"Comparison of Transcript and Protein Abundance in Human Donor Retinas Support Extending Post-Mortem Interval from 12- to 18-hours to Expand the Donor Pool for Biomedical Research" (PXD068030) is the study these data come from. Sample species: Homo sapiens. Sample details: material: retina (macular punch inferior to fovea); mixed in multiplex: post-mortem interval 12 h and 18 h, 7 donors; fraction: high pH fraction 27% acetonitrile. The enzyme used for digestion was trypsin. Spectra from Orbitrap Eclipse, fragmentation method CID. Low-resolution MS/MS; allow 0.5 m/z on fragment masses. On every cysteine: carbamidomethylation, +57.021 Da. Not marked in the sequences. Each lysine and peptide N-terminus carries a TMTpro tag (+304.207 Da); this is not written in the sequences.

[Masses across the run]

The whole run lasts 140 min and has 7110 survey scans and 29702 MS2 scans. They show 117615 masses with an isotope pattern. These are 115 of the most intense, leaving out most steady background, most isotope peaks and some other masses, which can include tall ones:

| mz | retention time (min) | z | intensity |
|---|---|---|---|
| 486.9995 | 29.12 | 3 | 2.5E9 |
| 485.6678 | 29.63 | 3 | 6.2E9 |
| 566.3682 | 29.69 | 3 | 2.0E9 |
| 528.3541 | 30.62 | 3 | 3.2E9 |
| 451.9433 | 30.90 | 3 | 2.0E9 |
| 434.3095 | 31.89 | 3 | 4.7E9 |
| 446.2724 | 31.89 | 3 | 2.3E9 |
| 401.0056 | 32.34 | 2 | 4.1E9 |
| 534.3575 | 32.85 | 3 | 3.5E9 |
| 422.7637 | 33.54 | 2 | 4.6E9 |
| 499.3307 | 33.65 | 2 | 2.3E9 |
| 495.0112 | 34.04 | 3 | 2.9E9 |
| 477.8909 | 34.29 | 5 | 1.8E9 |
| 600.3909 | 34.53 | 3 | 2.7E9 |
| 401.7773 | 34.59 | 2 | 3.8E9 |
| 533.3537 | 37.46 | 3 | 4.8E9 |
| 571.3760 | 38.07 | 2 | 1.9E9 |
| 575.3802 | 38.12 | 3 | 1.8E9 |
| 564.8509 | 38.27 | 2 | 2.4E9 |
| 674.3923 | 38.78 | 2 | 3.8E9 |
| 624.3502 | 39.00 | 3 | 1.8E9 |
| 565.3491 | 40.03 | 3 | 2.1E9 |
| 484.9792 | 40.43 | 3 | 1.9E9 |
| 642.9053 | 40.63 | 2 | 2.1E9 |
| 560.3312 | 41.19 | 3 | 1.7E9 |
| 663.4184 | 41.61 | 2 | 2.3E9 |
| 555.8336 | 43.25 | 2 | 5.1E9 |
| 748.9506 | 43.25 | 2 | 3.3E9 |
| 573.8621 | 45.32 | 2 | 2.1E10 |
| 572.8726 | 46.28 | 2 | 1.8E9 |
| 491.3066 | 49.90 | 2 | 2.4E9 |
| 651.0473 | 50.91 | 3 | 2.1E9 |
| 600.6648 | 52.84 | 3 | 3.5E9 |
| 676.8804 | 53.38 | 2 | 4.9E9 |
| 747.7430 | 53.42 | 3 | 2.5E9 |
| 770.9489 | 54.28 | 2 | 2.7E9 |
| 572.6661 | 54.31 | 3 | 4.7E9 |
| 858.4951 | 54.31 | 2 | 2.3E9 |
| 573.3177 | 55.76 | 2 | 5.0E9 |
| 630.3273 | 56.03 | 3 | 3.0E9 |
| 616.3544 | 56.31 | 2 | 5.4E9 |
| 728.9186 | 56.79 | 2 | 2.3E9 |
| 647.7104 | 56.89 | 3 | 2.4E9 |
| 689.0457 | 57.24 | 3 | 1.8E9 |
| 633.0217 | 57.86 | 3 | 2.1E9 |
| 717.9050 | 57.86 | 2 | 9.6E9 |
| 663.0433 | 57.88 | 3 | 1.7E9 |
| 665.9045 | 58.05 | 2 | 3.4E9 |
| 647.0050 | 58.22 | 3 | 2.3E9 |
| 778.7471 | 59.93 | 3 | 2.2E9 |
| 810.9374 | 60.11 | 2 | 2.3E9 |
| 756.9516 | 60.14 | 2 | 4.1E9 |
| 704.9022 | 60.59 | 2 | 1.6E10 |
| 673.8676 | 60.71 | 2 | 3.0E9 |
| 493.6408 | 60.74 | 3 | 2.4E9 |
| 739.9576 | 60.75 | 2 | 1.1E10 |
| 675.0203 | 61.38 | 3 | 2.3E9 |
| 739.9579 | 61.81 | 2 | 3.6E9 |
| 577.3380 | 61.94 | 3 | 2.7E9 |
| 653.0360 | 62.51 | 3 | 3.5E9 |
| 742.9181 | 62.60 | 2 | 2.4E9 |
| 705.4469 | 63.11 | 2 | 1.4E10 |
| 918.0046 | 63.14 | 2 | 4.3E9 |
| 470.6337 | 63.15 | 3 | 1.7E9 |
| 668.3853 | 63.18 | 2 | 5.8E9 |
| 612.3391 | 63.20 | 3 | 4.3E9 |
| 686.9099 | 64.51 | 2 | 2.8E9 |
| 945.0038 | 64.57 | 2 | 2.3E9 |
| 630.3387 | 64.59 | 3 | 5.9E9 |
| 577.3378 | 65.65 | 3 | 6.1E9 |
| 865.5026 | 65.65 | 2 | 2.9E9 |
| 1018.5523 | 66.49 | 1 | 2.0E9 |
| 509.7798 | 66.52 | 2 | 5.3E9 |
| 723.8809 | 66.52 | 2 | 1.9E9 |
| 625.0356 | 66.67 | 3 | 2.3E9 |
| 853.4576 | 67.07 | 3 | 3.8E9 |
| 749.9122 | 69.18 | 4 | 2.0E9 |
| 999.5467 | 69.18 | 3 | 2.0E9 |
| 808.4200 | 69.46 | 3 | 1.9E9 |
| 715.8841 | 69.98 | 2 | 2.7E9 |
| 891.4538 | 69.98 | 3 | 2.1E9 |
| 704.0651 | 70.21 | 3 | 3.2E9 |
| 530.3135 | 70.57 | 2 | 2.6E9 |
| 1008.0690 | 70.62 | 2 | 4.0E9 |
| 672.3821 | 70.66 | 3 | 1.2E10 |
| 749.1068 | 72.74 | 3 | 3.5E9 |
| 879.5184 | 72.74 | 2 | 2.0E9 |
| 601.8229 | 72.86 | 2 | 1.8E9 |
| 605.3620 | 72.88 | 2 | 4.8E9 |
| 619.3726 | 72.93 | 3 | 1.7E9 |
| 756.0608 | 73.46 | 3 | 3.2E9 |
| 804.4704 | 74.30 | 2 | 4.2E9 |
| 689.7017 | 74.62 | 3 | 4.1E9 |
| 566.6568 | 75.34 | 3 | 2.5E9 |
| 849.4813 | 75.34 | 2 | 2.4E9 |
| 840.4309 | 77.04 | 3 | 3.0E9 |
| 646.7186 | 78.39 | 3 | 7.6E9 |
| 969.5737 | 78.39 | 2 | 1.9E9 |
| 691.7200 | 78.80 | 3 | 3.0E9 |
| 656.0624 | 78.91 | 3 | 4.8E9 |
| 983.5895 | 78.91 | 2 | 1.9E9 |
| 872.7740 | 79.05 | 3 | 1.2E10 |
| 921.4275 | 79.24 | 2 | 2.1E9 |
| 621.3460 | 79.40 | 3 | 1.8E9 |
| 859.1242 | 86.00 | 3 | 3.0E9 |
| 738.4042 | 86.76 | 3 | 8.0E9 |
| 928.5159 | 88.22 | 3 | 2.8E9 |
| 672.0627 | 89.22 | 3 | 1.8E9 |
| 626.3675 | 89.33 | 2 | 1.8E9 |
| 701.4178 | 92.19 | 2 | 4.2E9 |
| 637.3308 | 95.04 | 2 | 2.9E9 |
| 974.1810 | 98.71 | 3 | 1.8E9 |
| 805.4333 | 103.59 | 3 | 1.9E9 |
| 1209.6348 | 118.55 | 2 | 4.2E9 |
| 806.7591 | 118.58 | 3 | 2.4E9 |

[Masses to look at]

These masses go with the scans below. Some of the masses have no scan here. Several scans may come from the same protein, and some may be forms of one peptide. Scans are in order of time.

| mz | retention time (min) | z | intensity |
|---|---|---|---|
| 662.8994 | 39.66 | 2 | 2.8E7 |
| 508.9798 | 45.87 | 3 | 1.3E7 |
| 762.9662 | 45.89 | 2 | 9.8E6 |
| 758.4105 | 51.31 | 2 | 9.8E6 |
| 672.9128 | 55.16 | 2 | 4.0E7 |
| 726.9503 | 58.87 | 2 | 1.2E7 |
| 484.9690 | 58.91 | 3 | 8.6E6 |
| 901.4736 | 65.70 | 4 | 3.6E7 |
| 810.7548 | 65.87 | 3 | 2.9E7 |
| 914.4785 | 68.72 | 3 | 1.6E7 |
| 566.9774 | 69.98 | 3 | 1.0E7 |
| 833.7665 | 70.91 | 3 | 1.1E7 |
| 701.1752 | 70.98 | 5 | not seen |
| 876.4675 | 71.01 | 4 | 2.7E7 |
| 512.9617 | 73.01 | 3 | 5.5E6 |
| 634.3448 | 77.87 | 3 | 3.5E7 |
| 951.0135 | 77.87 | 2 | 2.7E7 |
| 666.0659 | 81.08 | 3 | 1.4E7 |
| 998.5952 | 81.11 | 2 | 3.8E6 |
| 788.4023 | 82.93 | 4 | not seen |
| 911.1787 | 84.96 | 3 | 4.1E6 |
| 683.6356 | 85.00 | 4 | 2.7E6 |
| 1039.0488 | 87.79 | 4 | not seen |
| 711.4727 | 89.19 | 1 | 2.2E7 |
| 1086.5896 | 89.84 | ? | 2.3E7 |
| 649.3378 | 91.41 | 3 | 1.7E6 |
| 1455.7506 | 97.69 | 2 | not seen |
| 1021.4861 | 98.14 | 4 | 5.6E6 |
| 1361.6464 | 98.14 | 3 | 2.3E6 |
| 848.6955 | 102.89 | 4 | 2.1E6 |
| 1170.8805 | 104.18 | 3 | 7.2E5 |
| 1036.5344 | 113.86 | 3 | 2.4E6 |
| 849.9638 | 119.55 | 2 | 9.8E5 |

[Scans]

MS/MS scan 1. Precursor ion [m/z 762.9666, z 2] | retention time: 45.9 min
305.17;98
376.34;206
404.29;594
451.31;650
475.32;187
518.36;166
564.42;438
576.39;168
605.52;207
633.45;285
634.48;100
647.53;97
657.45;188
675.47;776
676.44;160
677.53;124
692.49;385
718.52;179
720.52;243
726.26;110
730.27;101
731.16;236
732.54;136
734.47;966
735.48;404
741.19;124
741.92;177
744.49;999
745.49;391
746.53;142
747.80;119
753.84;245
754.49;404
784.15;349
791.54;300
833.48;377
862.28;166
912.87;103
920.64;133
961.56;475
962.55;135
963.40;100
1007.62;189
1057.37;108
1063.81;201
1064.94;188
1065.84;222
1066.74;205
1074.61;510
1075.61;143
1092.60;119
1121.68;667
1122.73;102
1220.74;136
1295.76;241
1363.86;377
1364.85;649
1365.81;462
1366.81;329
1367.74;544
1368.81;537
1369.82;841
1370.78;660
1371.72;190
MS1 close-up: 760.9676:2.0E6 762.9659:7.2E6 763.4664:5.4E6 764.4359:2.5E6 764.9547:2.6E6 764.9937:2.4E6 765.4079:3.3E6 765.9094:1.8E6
Peak identities:
451.31 y1
564.42 y2
692.49 y3
791.54 y4
920.64 y5
1007.62 y6
1121.68 y7
404.29 b1
518.36 b2
605.52 b3
734.47 b4
833.48 b5
961.56 b6
1074.61 b7
675.47 y3-NH3
376.34 a1
753.84 precursor-H2O 2+
676.44 y3-NH3 13C
735.48 b4 13C
962.55 b6 13C
1075.61 b7 13C
1122.73 y7 13C
ID: VNSEVQLK (prob. 99%)

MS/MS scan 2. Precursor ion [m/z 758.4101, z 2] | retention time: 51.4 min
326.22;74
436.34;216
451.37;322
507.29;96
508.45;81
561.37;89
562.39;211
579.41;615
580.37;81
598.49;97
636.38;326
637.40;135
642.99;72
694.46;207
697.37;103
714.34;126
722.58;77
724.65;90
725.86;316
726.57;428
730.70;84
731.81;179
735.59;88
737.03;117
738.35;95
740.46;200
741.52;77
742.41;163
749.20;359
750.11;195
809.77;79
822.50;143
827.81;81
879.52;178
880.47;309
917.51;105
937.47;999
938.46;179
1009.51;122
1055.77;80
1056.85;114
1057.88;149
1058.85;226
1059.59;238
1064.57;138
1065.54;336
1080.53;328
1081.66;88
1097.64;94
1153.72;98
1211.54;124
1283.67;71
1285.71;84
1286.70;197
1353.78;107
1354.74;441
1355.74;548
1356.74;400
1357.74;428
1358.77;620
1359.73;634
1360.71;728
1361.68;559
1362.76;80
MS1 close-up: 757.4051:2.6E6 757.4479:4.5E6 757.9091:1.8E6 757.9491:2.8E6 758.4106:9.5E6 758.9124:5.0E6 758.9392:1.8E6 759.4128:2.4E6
Peak identities:
451.37 y1
579.41 y2
694.46 y3
880.47 y4
1009.51 y5
1080.53 y6
436.34 b1
507.29 b2
636.38 b3
822.50 b4
937.47 b5
1065.54 b6
561.37 y2-H2O
562.39 y2-NH3
749.20 precursor-H2O 2+
580.37 y2 13C
637.40 b3 13C
938.46 b5 13C
1081.66 y6 13C
ID: MAEWDQK (prob. 99%)

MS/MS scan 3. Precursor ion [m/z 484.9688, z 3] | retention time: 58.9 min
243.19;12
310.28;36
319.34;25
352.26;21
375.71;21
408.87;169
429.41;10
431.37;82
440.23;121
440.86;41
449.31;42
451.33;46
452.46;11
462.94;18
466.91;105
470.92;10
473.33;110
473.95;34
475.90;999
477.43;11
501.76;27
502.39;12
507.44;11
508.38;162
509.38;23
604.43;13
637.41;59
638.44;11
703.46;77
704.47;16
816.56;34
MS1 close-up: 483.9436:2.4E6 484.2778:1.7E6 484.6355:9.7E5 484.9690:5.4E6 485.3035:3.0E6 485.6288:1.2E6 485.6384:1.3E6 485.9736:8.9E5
Peak identities:
451.33 y1
508.38 y2
637.41 y3
319.34 y3 2+
375.71 y4 2+
604.43 b3
703.46 b4
352.26 b4 2+
816.56 b5
408.87 b5 2+
473.33 b6 2+
501.76 b7 2+
452.46 y1 13C
509.38 y2 13C
638.44 y3 13C
704.47 b4 13C
ID: VAEVLEGK (prob. 90%)

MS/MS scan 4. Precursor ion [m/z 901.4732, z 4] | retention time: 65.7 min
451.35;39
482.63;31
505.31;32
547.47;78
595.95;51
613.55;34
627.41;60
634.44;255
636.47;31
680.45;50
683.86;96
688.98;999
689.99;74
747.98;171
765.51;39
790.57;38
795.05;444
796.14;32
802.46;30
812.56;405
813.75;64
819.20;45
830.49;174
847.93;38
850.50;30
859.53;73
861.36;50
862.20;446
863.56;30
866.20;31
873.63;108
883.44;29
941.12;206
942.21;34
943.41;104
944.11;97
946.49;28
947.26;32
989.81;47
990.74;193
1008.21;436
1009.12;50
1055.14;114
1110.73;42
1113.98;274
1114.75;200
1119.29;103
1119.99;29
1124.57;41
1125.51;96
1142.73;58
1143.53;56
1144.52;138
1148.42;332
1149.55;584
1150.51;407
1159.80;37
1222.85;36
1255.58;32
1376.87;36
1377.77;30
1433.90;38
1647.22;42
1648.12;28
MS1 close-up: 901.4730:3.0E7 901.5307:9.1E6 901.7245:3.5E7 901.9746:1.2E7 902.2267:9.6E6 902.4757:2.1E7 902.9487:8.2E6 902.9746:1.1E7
Peak identities:
451.35 y1
636.47 y3
765.51 y4
595.95 y8 2+
1376.87 y9
688.98 y9 2+
795.05 y11 2+
859.53 y12 2+
941.12 y13 2+
990.74 y14 2+
1055.14 y15 2+
1119.29 y16 2+
1433.90 y21 2+
627.41 b5 2+
683.86 b6 2+
747.98 b7 2+
812.56 b8 2+
862.20 b9 2+
943.41 b10 2+
1008.21 b11 2+
1113.98 b13 2+
1377.77 y9 13C
ID: KLNECLQEVYEPDWPGRDEANK (prob. 99%)

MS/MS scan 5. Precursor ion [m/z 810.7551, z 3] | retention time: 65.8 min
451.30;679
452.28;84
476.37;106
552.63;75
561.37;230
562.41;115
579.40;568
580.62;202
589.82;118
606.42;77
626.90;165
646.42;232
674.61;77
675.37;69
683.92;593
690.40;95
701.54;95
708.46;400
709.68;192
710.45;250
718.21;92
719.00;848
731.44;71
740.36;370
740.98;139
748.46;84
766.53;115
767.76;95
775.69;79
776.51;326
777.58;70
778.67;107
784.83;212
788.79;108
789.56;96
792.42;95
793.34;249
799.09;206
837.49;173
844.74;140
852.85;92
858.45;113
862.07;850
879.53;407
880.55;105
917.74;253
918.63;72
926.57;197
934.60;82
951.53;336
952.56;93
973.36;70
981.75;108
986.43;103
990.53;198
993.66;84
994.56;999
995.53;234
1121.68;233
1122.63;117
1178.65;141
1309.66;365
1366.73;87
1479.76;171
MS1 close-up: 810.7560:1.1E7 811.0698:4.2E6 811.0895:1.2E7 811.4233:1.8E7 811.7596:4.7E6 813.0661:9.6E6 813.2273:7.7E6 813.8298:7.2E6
Peak identities:
451.30 y1
579.40 y2
708.46 y3
837.49 y4
951.53 y5
476.37 y5 2+
1121.68 y7
626.90 y8 2+
719.00 y10 2+
776.51 y11 2+
606.42 b3
766.53 b4
879.53 b5
994.56 b6
1178.65 b8
589.82 b8 2+
1309.66 b9
1366.73 b10
683.92 b10 2+
1479.76 b11
740.36 b11 2+
862.07 b13 2+
926.57 b14 2+
990.53 b15 2+
690.40 y3-H2O
748.46 b4-H2O
646.42 b9-H2O 2+
731.44 b11-H2O 2+
561.37 y2-H2O or y7 2+
452.28 y1 13C
880.55 b5 13C
952.56 y5 13C
995.53 b6 13C
1122.63 y7 13C
ID: LTSCIDPSMGLNEEQK (prob. 99%)

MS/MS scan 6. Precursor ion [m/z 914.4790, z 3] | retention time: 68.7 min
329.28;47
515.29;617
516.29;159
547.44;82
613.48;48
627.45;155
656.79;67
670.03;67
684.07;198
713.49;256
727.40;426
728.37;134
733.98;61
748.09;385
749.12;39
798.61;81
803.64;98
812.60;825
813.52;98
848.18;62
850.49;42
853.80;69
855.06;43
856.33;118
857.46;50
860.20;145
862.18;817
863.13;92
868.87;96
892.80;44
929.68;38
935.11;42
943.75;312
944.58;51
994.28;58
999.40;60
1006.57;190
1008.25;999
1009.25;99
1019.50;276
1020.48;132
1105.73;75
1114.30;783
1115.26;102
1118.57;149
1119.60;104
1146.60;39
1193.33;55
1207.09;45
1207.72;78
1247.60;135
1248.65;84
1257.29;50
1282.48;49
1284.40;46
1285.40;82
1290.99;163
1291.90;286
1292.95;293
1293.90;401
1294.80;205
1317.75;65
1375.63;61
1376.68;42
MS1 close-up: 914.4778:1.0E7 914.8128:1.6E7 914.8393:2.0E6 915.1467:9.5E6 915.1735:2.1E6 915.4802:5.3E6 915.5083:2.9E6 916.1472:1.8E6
Against scan 4, the neutral mass is about 861.45 Da lighter. Recurring here: that scan's b5 2+, b6 2+, b7 2+, b8 2+, b9 2+, b10 2+, b11 2+ and b13 2+. Shifted by that mass: that scan's y9 to 515.29 (y4 here).
Peak identities:
329.28 y3
515.29 y4
727.40 y6
856.33 y7
1019.50 y8
1118.57 y9
1247.60 y10
1375.63 y11
850.49 b2
547.44 b4 2+
627.45 b5 2+
684.07 b6 2+
748.09 b7 2+
812.60 b8 2+
862.18 b9 2+
943.75 b10 2+
1008.25 b11 2+
1114.30 b13 2+
1207.09 b14 2+
1284.40 b16 2+
803.64 b8-H2O 2+
516.29 y4 13C
728.37 y6 13C
857.46 y7 13C
1020.48 y8 13C
1119.60 y9 13C
1248.65 y10 13C
1376.68 y11 13C
ID: KLNECLQEVYEPDWPGR (prob. 99%)

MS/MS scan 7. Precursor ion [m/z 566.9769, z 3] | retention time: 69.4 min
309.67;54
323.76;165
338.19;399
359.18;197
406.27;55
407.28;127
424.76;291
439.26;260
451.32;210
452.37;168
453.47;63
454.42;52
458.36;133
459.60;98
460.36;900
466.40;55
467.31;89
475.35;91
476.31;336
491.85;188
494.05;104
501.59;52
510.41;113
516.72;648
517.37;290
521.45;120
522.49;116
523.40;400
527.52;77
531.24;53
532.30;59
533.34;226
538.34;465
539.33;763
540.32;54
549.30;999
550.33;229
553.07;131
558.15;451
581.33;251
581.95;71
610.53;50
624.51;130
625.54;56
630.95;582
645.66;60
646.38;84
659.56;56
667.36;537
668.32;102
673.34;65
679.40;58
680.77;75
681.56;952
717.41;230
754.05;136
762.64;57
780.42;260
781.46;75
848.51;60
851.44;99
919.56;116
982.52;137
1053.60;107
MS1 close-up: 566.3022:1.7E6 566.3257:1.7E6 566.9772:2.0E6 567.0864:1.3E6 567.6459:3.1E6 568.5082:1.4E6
Peak identities:
338.19 y2
439.26 y3
538.34 y4
667.36 y5
780.42 y6
851.44 y7
982.52 y8
491.85 y8 2+
1053.60 y9
527.52 y9 2+
533.34 b2
646.38 b3
717.41 b4
848.51 b5
919.56 b6
460.36 b6 2+
516.72 b7 2+
581.33 b8 2+
630.95 b9 2+
681.56 b10 2+
451.32 b6-H2O 2+
754.05 b11-H2O 2+
668.32 y5 13C
781.46 y6 13C
ID: NNIAMALEVTYR (prob. 99%)

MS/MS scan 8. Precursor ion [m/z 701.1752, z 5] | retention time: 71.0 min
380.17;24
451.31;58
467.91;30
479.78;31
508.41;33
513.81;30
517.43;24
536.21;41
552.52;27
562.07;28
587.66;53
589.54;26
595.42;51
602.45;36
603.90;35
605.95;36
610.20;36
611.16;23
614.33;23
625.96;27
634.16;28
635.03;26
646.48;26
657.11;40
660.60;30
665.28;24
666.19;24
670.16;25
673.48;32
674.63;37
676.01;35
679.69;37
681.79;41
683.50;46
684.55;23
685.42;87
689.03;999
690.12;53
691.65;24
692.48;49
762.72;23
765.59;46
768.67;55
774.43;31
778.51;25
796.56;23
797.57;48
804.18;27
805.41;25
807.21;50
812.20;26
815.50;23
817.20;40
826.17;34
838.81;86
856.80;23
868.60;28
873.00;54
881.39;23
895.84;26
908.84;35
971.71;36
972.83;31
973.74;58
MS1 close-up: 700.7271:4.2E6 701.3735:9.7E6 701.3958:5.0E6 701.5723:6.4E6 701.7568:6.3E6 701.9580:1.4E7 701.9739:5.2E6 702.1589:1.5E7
Peak identities:
451.31 y1
778.51 y4
ID: NNASHVVYPVPGNLEEEEWVRPVMK (prob. 90%)

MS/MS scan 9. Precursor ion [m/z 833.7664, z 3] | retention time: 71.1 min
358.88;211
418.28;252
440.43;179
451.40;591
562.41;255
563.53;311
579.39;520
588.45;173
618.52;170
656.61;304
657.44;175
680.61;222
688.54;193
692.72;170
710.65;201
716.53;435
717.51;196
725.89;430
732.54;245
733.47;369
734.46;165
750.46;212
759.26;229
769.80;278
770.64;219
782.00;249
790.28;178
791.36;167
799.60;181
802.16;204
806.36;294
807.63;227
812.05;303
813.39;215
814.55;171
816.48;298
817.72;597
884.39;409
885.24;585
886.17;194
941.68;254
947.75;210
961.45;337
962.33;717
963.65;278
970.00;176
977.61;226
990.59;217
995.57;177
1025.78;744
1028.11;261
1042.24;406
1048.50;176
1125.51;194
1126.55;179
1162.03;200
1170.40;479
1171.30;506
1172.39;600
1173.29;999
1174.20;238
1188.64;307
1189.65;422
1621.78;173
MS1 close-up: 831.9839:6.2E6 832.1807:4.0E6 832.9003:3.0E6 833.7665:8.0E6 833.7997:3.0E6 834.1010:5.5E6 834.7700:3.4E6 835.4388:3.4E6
Peak identities:
451.40 y1
579.39 y2
716.53 y3
358.88 y3 2+
440.43 y4 2+
1125.51 y6
563.53 y6 2+
656.61 y7 2+
769.80 y9 2+
884.39 y11 2+
941.68 y12 2+
418.28 b1
618.52 b3
733.47 b4
1188.64 b8
961.45 b13 2+
562.41 y2-NH3
977.61 y5-NH3
802.16 b11-H2O 2+
717.51 y3 13C
734.46 b4 13C
ID: IAEN[+0.9840]NDLLWMDYHQK (prob. 65%); or IAENN[+0.9840]DLLWMDYHQK (prob. 25%)
Same sequence; the site is what is uncertain.

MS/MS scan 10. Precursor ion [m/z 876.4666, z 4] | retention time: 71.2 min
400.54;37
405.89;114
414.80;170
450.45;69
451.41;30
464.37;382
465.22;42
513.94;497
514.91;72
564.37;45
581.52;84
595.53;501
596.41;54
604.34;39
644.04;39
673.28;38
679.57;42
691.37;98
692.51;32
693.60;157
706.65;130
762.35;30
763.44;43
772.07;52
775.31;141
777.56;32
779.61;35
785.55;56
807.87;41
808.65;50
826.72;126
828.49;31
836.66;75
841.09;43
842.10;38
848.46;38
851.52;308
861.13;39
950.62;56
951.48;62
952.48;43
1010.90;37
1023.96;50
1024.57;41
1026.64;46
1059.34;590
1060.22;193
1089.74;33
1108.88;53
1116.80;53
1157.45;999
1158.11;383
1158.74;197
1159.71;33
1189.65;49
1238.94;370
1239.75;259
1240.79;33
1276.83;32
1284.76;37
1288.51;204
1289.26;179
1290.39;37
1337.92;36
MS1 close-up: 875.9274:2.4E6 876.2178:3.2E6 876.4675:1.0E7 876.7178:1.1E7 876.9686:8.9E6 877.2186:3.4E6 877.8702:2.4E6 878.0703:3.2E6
Peak identities:
1059.34 y15 2+
706.65 y15 3+
1108.88 y16 2+
1157.45 y17 2+
1238.94 y18 2+
1288.51 y19 2+
1337.92 y20 2+
604.34 b3
691.37 b4
828.49 b5
414.80 b5 2+
464.37 b6 2+
1026.64 b7
513.94 b7 2+
1189.65 b8
595.53 b8 2+
693.60 b10 2+
1284.76 b20 2+
564.37 y2-H2O
673.28 b4-H2O
405.89 b5-H2O 2+
692.51 b4 13C
ID: NNASHVVYPVPGNLEEEEWVRPVMK with an M+1 precursor (prob. 90%); or NNASHVVYPVPGN[+0.9840]LEEEEWVRPVMK (prob. 10%)
A deamidated peptide is hard to tell from a heavier isotope of the unmodified one.

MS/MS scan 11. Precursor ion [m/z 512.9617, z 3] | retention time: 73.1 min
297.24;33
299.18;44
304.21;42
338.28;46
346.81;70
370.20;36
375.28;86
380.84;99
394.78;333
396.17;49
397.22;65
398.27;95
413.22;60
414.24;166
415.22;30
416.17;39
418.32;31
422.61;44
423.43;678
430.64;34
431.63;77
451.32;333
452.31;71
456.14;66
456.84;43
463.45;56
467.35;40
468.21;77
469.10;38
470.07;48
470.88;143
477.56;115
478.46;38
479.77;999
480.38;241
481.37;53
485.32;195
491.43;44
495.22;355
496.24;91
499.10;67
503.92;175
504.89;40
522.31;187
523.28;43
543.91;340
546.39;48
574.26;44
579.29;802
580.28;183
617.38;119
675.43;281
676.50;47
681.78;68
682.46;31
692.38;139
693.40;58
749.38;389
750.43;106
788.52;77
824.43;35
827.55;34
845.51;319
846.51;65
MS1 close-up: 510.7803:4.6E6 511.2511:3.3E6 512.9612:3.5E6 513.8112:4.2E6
Peak identities:
304.21 y2
451.32 y3
522.31 y4
579.29 y5
692.38 y6
346.81 y6 2+
749.38 y7
375.28 y7 2+
418.32 b1
546.39 b2
675.43 b3
788.52 b4
394.78 b4 2+
845.51 b5
423.43 b5 2+
479.77 b6 2+
543.91 b8 2+
617.38 b9 2+
827.55 b5-H2O
414.24 b5-H2O 2+
470.88 b6-H2O 2+
452.31 y3 13C
523.28 y4 13C
580.28 y5 13C
676.50 b3 13C
693.40 y6 13C
750.43 y7 13C
846.51 b5 13C
ID: LQEIGLGAFER (prob. 99%)

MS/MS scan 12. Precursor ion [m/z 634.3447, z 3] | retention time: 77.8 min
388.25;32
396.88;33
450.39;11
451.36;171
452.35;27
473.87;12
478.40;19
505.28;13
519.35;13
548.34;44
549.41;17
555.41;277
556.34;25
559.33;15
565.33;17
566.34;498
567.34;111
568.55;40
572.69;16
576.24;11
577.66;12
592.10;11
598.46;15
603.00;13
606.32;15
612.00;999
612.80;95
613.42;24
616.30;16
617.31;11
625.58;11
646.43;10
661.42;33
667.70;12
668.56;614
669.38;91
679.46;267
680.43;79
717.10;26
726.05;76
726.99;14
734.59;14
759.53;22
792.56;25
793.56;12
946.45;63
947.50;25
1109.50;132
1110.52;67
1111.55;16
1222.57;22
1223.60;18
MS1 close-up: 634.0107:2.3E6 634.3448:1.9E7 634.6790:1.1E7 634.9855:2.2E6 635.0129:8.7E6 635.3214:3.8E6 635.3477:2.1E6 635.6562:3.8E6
Peak identities:
451.36 y1
566.34 y2
679.46 y3
792.56 y4
396.88 y4 2+
946.45 b5
1109.50 b6
1222.57 b7
612.00 b7 2+
668.56 b8 2+
726.05 b9 2+
548.34 y2-H2O
661.42 y3-H2O
555.41 b6 2+ or a2
452.35 y1 13C
549.41 y2-H2O 13C
567.34 y2 13C
680.43 y3 13C
793.56 y4 13C
947.50 b5 13C
1110.52 b6 13C
1223.60 b7 13C
ID: YDTDFYILDK (prob. 99%)

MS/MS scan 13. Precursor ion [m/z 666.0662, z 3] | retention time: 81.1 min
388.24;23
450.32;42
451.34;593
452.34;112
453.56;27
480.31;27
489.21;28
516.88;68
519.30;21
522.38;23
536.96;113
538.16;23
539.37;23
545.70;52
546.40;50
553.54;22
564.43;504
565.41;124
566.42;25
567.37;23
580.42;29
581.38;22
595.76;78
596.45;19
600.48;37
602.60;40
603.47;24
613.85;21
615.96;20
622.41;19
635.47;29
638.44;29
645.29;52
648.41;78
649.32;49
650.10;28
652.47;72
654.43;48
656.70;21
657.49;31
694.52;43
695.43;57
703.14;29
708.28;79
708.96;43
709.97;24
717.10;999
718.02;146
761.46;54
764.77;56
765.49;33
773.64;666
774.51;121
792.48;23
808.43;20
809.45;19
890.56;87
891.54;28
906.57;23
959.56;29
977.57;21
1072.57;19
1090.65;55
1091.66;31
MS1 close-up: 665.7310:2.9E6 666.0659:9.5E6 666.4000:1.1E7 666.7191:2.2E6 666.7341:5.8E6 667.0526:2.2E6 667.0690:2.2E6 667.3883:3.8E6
Peak identities:
451.34 y1
564.43 y2
792.48 y4
906.57 y5
519.30 b2
648.41 b3
761.46 b4
890.56 b5
977.57 b6
1090.65 b7
717.10 b10 2+
773.64 b11 2+
959.56 b6-H2O
536.96 b7-H2O 2+
452.34 y1 13C
565.41 y2 13C
891.54 b5 13C
1091.66 b7 13C
ID: TIEIESLNEVLK (prob. 99%)

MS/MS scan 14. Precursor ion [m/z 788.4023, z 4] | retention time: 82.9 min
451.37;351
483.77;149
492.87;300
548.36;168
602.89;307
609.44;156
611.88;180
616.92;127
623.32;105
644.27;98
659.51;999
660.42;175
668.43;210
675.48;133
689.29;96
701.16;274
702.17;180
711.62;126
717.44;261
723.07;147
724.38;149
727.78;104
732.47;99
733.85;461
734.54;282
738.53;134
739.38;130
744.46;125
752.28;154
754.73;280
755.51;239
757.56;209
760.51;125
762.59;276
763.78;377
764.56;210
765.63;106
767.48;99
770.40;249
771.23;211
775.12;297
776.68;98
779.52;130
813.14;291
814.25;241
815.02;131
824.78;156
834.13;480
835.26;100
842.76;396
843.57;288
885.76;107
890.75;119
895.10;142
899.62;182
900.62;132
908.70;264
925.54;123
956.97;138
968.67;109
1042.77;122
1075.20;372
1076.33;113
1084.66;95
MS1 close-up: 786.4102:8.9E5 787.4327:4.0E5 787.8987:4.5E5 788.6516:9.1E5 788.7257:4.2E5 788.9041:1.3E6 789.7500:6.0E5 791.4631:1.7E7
Peak identities:
451.37 y1
609.44 y3
724.38 y4
492.87 y6 2+
763.78 y12 2+
842.76 y14 2+
908.70 y15 2+
813.14 b12 2+
1075.20 b18-H2O 2+
ID: TIDCDVITLMGTPSGTAEPYDGTK (prob. 90%)

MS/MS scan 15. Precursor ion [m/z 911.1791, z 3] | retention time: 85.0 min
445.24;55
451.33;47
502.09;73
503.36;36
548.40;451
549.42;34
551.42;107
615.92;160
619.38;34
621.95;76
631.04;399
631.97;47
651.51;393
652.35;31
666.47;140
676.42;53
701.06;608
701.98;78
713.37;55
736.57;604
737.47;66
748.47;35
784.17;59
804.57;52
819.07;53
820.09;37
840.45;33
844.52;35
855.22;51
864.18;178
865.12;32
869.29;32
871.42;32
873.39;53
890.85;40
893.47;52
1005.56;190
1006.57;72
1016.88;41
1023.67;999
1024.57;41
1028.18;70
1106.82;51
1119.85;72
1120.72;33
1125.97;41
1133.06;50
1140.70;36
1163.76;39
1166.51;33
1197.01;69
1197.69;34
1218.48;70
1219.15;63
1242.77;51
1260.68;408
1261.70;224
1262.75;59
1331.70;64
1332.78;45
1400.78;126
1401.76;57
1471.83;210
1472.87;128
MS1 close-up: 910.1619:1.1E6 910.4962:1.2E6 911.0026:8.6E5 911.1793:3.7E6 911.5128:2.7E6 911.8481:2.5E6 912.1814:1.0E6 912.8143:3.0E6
Peak identities:
451.33 y1
548.40 y2
619.38 y3
676.42 y4
1005.56 y7
503.36 y7 2+
1163.76 y9
1260.68 y10
631.04 y10 2+
1331.70 y11
666.47 y11 2+
551.42 b8 2+
615.92 b9 2+
651.51 b10 2+
1400.78 b11
701.06 b11 2+
1471.83 b12
736.57 b12 2+
864.18 b15 2+
1242.77 y10-H2O
549.42 y2 13C
1006.57 y7 13C
1261.70 y10 13C
1332.78 y11 13C
1401.76 b11 13C
1472.87 b12 13C
ID: GVIDLAEVEAVAPGTPTMGAPK (prob. 99%)

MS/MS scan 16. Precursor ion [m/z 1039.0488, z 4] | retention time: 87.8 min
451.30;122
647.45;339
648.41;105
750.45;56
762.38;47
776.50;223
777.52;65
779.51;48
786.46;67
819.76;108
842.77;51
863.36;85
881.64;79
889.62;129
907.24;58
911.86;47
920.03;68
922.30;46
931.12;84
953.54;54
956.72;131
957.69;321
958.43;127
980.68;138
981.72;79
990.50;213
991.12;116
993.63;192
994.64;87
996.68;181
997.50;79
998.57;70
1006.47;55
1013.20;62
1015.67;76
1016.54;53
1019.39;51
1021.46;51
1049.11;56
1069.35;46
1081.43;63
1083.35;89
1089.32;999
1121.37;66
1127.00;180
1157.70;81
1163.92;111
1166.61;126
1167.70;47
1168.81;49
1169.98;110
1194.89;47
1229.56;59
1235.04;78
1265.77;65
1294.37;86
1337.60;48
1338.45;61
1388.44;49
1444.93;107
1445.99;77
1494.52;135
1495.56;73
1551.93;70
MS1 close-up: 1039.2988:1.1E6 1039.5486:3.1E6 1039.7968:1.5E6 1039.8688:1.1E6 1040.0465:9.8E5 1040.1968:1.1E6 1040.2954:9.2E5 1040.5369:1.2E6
Peak identities:
451.30 y1
647.45 y3
776.50 y4
889.62 y5
1166.61 y7
1265.77 y8
956.72 b13 2+
1049.11 b15 2+
1163.92 b17 2+
1294.37 b19 2+
1444.93 b22 2+
1494.52 b23 2+
648.41 y3 13C
777.52 y4 13C
1167.70 y7 13C
ID: KPTTDEGTASSEVNATEEMSTLVNYIEPVK (prob. 99%)

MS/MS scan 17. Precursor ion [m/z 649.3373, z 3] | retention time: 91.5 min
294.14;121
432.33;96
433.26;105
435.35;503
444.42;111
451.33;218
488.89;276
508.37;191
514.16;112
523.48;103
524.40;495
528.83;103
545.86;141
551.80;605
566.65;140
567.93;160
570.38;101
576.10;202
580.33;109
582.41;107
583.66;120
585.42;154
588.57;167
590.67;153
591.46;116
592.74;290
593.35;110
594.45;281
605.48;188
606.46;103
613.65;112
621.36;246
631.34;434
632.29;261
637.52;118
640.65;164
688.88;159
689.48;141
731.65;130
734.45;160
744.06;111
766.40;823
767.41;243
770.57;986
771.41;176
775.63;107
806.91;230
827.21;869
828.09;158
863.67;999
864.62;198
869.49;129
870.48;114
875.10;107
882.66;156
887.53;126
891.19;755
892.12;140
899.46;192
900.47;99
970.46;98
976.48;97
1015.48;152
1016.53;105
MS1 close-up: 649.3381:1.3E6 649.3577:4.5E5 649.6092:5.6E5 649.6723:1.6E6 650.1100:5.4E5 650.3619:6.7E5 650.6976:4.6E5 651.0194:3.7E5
Peak identities:
294.14 y2
570.38 y4
899.46 y7
970.46 y8
433.26 b1
580.33 b2
637.52 b3
766.40 b4
863.67 b5
976.48 b6
524.40 b7 2+
567.93 b8 2+
688.88 b10 2+
770.57 b11 2+
827.21 b12 2+
891.19 b13 2+
767.41 b4 13C
864.62 b5 13C
900.47 y7 13C
ID: QFGEPLASNQYLQF (prob. 90%)

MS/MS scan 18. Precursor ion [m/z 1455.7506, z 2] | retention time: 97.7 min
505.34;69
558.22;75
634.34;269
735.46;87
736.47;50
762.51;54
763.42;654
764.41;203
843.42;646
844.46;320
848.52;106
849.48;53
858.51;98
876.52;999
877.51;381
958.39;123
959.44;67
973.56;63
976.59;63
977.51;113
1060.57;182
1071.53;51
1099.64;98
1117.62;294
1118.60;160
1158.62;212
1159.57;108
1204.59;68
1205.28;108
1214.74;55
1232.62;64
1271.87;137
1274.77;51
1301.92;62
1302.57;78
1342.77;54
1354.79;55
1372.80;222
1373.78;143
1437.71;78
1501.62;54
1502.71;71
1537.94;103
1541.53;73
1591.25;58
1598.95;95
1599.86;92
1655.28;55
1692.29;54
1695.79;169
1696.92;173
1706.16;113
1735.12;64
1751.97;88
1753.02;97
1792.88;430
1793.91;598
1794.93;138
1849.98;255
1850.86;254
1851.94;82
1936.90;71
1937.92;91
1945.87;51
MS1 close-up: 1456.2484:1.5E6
Peak identities:
558.22 y4
843.42 y6
958.39 y7
1071.53 y8
1158.62 y9
1372.80 y11
1501.62 y12
1598.95 y13
1695.79 y14
1792.88 y15
1849.98 y16
1936.90 y17
505.34 b2
634.34 b3
763.42 b4
876.52 b5
973.56 b6
1060.57 b7
1117.62 b8
1214.74 b9
1537.94 b12
1751.97 b14
1354.79 y11-H2O
858.51 b5-H2O
1099.64 b8-H2O
735.46 a4
848.52 a5 or y14 2+
764.41 b4 13C
844.46 y6 13C
877.51 b5 13C
959.44 y7 13C
1118.60 b8 13C
1159.57 y9 13C
1373.78 y11 13C
1599.86 y13 13C
1696.92 y14 13C
1753.02 b14 13C
1850.86 y16 13C
1937.92 y17 13C
ID: SLEELPSGPPPETLSLDWVYGYR with an M+1 precursor (prob. 99%)

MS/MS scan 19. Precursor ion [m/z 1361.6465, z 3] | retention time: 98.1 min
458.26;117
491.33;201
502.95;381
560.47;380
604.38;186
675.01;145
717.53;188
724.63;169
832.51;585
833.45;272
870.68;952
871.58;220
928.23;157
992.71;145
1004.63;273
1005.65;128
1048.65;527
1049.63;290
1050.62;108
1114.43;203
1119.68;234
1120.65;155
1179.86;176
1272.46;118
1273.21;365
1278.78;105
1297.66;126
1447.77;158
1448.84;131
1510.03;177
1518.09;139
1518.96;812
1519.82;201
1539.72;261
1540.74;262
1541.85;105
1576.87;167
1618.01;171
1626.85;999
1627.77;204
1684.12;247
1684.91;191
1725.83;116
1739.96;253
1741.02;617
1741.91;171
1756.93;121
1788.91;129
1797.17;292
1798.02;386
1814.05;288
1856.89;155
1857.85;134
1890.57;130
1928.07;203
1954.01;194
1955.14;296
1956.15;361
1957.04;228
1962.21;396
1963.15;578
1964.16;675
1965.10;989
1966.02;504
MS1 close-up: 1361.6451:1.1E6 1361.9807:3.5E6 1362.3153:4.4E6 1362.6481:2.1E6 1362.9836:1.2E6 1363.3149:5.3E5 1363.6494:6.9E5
Peak identities:
458.26 y4
1004.63 y6
502.95 y6 2+
1119.68 y7
560.47 y7 2+
675.01 y9 2+
1447.77 y10
724.63 y10 2+
1576.87 y11
1739.96 y12
870.68 y12 2+
928.23 y13 2+
992.71 y14 2+
1114.43 y16 2+
1179.86 y17 2+
1272.46 y18 2+
1518.09 y22 2+
1684.12 y25 2+
1797.17 y27 2+
491.33 b1
604.38 b2
717.53 b3
832.51 b4
1048.65 b6
1539.72 b10
1725.83 b11
1856.89 b12
1955.14 b27 2+
1278.78 b8-H2O
1954.01 b13-NH3
833.45 b4 13C
1005.65 y6 13C
1049.63 b6 13C
1120.65 y7 13C
1448.84 y10 13C
1540.74 b10 13C
1857.85 b12 13C
ID: WILDTDTFNEWMNEEDYEVNDDKNPVSR (prob. 99%)

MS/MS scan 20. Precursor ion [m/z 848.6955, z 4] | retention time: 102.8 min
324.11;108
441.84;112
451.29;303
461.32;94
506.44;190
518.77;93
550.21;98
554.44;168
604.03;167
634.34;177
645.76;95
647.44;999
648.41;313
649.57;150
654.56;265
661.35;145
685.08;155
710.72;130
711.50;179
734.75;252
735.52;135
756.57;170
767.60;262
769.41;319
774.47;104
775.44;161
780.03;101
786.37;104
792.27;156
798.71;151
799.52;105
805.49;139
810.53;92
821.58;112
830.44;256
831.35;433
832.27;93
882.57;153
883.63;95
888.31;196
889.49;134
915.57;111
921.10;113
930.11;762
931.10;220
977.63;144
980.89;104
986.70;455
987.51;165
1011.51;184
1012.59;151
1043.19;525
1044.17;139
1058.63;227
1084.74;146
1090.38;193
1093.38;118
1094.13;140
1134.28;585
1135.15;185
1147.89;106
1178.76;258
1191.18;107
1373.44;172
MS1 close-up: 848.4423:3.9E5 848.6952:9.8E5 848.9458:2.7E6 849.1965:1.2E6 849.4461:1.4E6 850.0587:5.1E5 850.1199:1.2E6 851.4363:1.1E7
Peak identities:
451.29 y1
647.44 y3
775.44 y4
889.49 y5
518.77 y6 2+
554.44 y7 2+
604.03 y8 2+
654.56 y9 2+
767.60 y11 2+
888.31 y13 2+
1090.38 y16 2+
1147.89 y17 2+
1191.18 y18 2+
769.41 b4
882.57 b5
1011.51 b6
930.11 b13 2+
986.70 b14 2+
1043.19 b15 2+
1178.76 b18 2+
921.10 b13-H2O 2+
977.63 b14-H2O 2+
1084.74 b16-H2O 2+
1134.28 b17-H2O 2+
648.41 y3 13C
883.63 b5 13C
1012.59 b6 13C
ID: DTTFLESDCDEQLLITVAFNQPVK (prob. 99%)

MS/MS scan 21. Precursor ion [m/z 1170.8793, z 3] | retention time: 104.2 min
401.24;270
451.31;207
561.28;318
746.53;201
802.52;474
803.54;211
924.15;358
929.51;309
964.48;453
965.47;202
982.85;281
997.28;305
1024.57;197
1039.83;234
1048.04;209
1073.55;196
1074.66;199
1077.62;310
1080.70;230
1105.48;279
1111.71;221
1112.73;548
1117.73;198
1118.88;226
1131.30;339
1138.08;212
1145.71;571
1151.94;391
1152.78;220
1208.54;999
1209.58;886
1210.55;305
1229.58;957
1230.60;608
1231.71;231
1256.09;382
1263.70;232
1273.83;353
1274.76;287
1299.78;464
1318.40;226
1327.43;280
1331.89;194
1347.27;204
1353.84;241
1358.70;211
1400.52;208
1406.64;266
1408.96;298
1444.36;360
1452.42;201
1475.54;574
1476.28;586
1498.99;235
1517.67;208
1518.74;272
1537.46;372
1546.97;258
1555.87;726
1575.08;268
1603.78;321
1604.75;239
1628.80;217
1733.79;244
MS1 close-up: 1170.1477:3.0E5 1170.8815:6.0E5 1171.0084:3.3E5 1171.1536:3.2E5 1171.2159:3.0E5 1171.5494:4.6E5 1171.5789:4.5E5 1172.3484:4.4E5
Peak identities:
401.24 y3
561.28 y4
802.52 y6
1229.58 y10
1517.67 y12
1151.94 y19 2+
1273.83 y21 2+
746.53 b10 2+
1733.79 b12
924.15 b13 2+
997.28 b14 2+
1077.62 b15 2+
1475.54 b22 2+
1555.87 b23 2+
1406.64 a9
803.54 y6 13C
1230.60 y10 13C
ID: DWEDN[+0.9840]PFPQGIELFCQPSGWQLCPER (prob. 45%); or DWEDNPFPQ[+0.9840]GIELFCQPSGWQLCPER (prob. 35%); or DWEDNPFPQGIELFCQPSGWQLCPER with an M+1 precursor (prob. 5%)
A deamidated peptide is hard to tell from a heavier isotope of the unmodified one.

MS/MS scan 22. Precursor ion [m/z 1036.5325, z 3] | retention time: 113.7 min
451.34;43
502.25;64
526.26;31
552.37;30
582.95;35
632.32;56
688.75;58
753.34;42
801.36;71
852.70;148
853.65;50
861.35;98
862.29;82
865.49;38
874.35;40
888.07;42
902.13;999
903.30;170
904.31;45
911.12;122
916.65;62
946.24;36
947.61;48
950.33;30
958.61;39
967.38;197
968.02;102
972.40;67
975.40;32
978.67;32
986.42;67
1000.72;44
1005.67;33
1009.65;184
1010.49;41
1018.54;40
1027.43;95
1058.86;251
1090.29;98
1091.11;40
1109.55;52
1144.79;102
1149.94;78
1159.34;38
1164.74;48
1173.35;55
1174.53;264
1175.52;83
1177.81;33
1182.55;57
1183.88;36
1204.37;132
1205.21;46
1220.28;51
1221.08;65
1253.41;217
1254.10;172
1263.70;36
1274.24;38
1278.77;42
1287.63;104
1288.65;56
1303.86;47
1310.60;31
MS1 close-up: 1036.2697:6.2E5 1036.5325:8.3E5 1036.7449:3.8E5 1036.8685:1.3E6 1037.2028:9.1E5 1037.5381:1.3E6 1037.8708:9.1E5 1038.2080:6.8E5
Peak identities:
502.25 y4
801.36 y8
1027.43 y10
1174.53 y11
1287.63 y12
1164.74 b8
1263.70 b9
861.35 b13 2+
911.12 b14 2+
967.38 b15 2+
852.70 b13-H2O 2+
902.13 b14-H2O 2+
1175.52 y11 13C
1288.65 y12 13C
ID: EVLSGFQVVLEDTVLFPEGGGQPDDR (prob. 90%)

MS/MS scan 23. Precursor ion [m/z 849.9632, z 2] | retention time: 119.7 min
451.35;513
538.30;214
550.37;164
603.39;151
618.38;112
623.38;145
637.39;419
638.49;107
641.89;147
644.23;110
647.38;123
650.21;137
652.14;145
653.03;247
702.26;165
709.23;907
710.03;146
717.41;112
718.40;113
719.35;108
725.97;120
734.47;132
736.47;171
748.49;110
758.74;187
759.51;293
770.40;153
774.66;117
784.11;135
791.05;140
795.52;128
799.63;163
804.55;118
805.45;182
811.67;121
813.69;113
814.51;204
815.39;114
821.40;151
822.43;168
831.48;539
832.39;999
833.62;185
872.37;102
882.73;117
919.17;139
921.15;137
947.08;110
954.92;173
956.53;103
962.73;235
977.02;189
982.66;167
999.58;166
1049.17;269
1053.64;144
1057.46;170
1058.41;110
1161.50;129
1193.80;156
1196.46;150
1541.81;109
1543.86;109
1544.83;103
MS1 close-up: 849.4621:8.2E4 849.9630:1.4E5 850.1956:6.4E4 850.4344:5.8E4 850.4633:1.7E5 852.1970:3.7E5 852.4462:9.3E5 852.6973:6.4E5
Same neutral mass as scan 7, at another charge, but 50 min later. Recurring here: that scan's b4, y4, y8 and y9.
Peak identities:
538.30 y4
982.66 y8
1053.64 y9
717.41 b4
1161.50 b8
831.48 b5-NH3
618.38 a3
ID: NNIAMALEVTYR (prob. 90%)

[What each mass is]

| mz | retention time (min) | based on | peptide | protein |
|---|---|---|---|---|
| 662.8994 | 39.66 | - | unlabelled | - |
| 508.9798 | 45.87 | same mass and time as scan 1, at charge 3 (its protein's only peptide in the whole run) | VNSEVQLK | ZNF385A (rests on one peptide) |
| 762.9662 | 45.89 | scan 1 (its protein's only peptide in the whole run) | VNSEVQLK | ZNF385A (rests on one peptide) |
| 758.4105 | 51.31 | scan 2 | MAEWDQK | ACAD8 |
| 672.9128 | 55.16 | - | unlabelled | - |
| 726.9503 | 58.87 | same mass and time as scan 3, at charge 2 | VAEVLEGK | AARSD1 |
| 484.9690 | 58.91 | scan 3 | VAEVLEGK | AARSD1 |
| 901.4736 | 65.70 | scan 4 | KLNECLQEVYEPDWPGRDEANK | BIN1 |
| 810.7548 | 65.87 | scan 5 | LTSCIDPSMGLNEEQK | ACAD8 |
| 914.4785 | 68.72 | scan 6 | KLNECLQEVYEPDWPGR | BIN1 |
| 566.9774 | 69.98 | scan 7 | NNIAMALEVTYR | ATP5PB |
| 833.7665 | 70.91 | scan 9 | IAEN[+0.9840]NDLLWMDYHQK (site uncertain) | BIN1 |
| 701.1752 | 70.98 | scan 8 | NNASHVVYPVPGNLEEEEWVRPVMK | SMARCC2 |
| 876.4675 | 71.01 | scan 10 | NNASHVVYPVPGNLEEEEWVRPVMK with an M+1 precursor | SMARCC2 |
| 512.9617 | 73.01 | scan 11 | LQEIGLGAFER | EML3 |
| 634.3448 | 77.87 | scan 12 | YDTDFYILDK | DARS1 |
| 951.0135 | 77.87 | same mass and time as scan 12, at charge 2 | YDTDFYILDK | DARS1 |
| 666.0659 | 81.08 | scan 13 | TIEIESLNEVLK | GOLGA4 |
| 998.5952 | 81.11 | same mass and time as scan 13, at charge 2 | TIEIESLNEVLK | GOLGA4 |
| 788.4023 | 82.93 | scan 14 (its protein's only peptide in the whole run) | TIDCDVITLMGTPSGTAEPYDGTK | BSDC1 (rests on one peptide) |
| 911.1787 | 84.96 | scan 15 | GVIDLAEVEAVAPGTPTMGAPK | SBF1 |
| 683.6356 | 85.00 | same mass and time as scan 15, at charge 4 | GVIDLAEVEAVAPGTPTMGAPK | SBF1 |
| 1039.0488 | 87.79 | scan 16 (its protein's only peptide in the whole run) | KPTTDEGTASSEVNATEEMSTLVNYIEPVK | PLCB3 (rests on one peptide) |
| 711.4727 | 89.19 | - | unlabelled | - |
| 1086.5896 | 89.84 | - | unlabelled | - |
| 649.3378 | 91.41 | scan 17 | QFGEPLASNQYLQF | ACAD8 |
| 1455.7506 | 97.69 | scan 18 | SLEELPSGPPPETLSLDWVYGYR with an M+1 precursor | EML3 |
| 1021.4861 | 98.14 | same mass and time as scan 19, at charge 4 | WILDTDTFNEWMNEEDYEVNDDKNPVSR | SMARCC2 |
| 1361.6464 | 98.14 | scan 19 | WILDTDTFNEWMNEEDYEVNDDKNPVSR | SMARCC2 |
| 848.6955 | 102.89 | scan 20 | DTTFLESDCDEQLLITVAFNQPVK | TXNL1 |
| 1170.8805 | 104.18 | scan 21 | DWEDN[+0.9840]PFPQGIELFCQPSGWQLCPER (uncertain) | SBF1 |
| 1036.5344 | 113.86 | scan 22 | EVLSGFQVVLEDTVLFPEGGGQPDDR | AARSD1 |
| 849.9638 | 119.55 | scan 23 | NNIAMALEVTYR | ATP5PB |

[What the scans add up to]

- Scans 2, 5 and 17: 3 peptides of Isobutyryl-CoA dehydrogenase, mitochondrial (ACAD8, Q9UKU7). These scans cover residues 31-46, 64-70 and 304-317 of its 415 residues.
- Scans 3 and 22: 2 peptides of Alanyl-tRNA editing protein Aarsd1 (AARSD1, Q9BTE6). These scans cover residues 36-61 and 369-376 of its 412 residues.
- Scans 4, 6 and 9: 3 peptides of Myc box-dependent-interacting protein 1 (BIN1, O00499). These scans cover residues 81-117 of its 593 residues.
- Scans 8, 10 and 19: 2 peptides of SWI/SNF complex subunit SMARCC2 (SMARCC2, Q8TAQ2). These scans cover residues 172-196 and 241-268 of its 1214 residues.
- Scans 11 and 18: 2 peptides of Echinoderm microtubule-associated protein-like 3 (EML3, Q32P44). These scans cover residues 235-257 and 350-360 of its 896 residues.
- Scans 15 and 21: 2 peptides of Myotubularin-related protein 5 (SBF1, O95248). These scans cover residues 35-60 and 1806-1827 of its 1868 residues.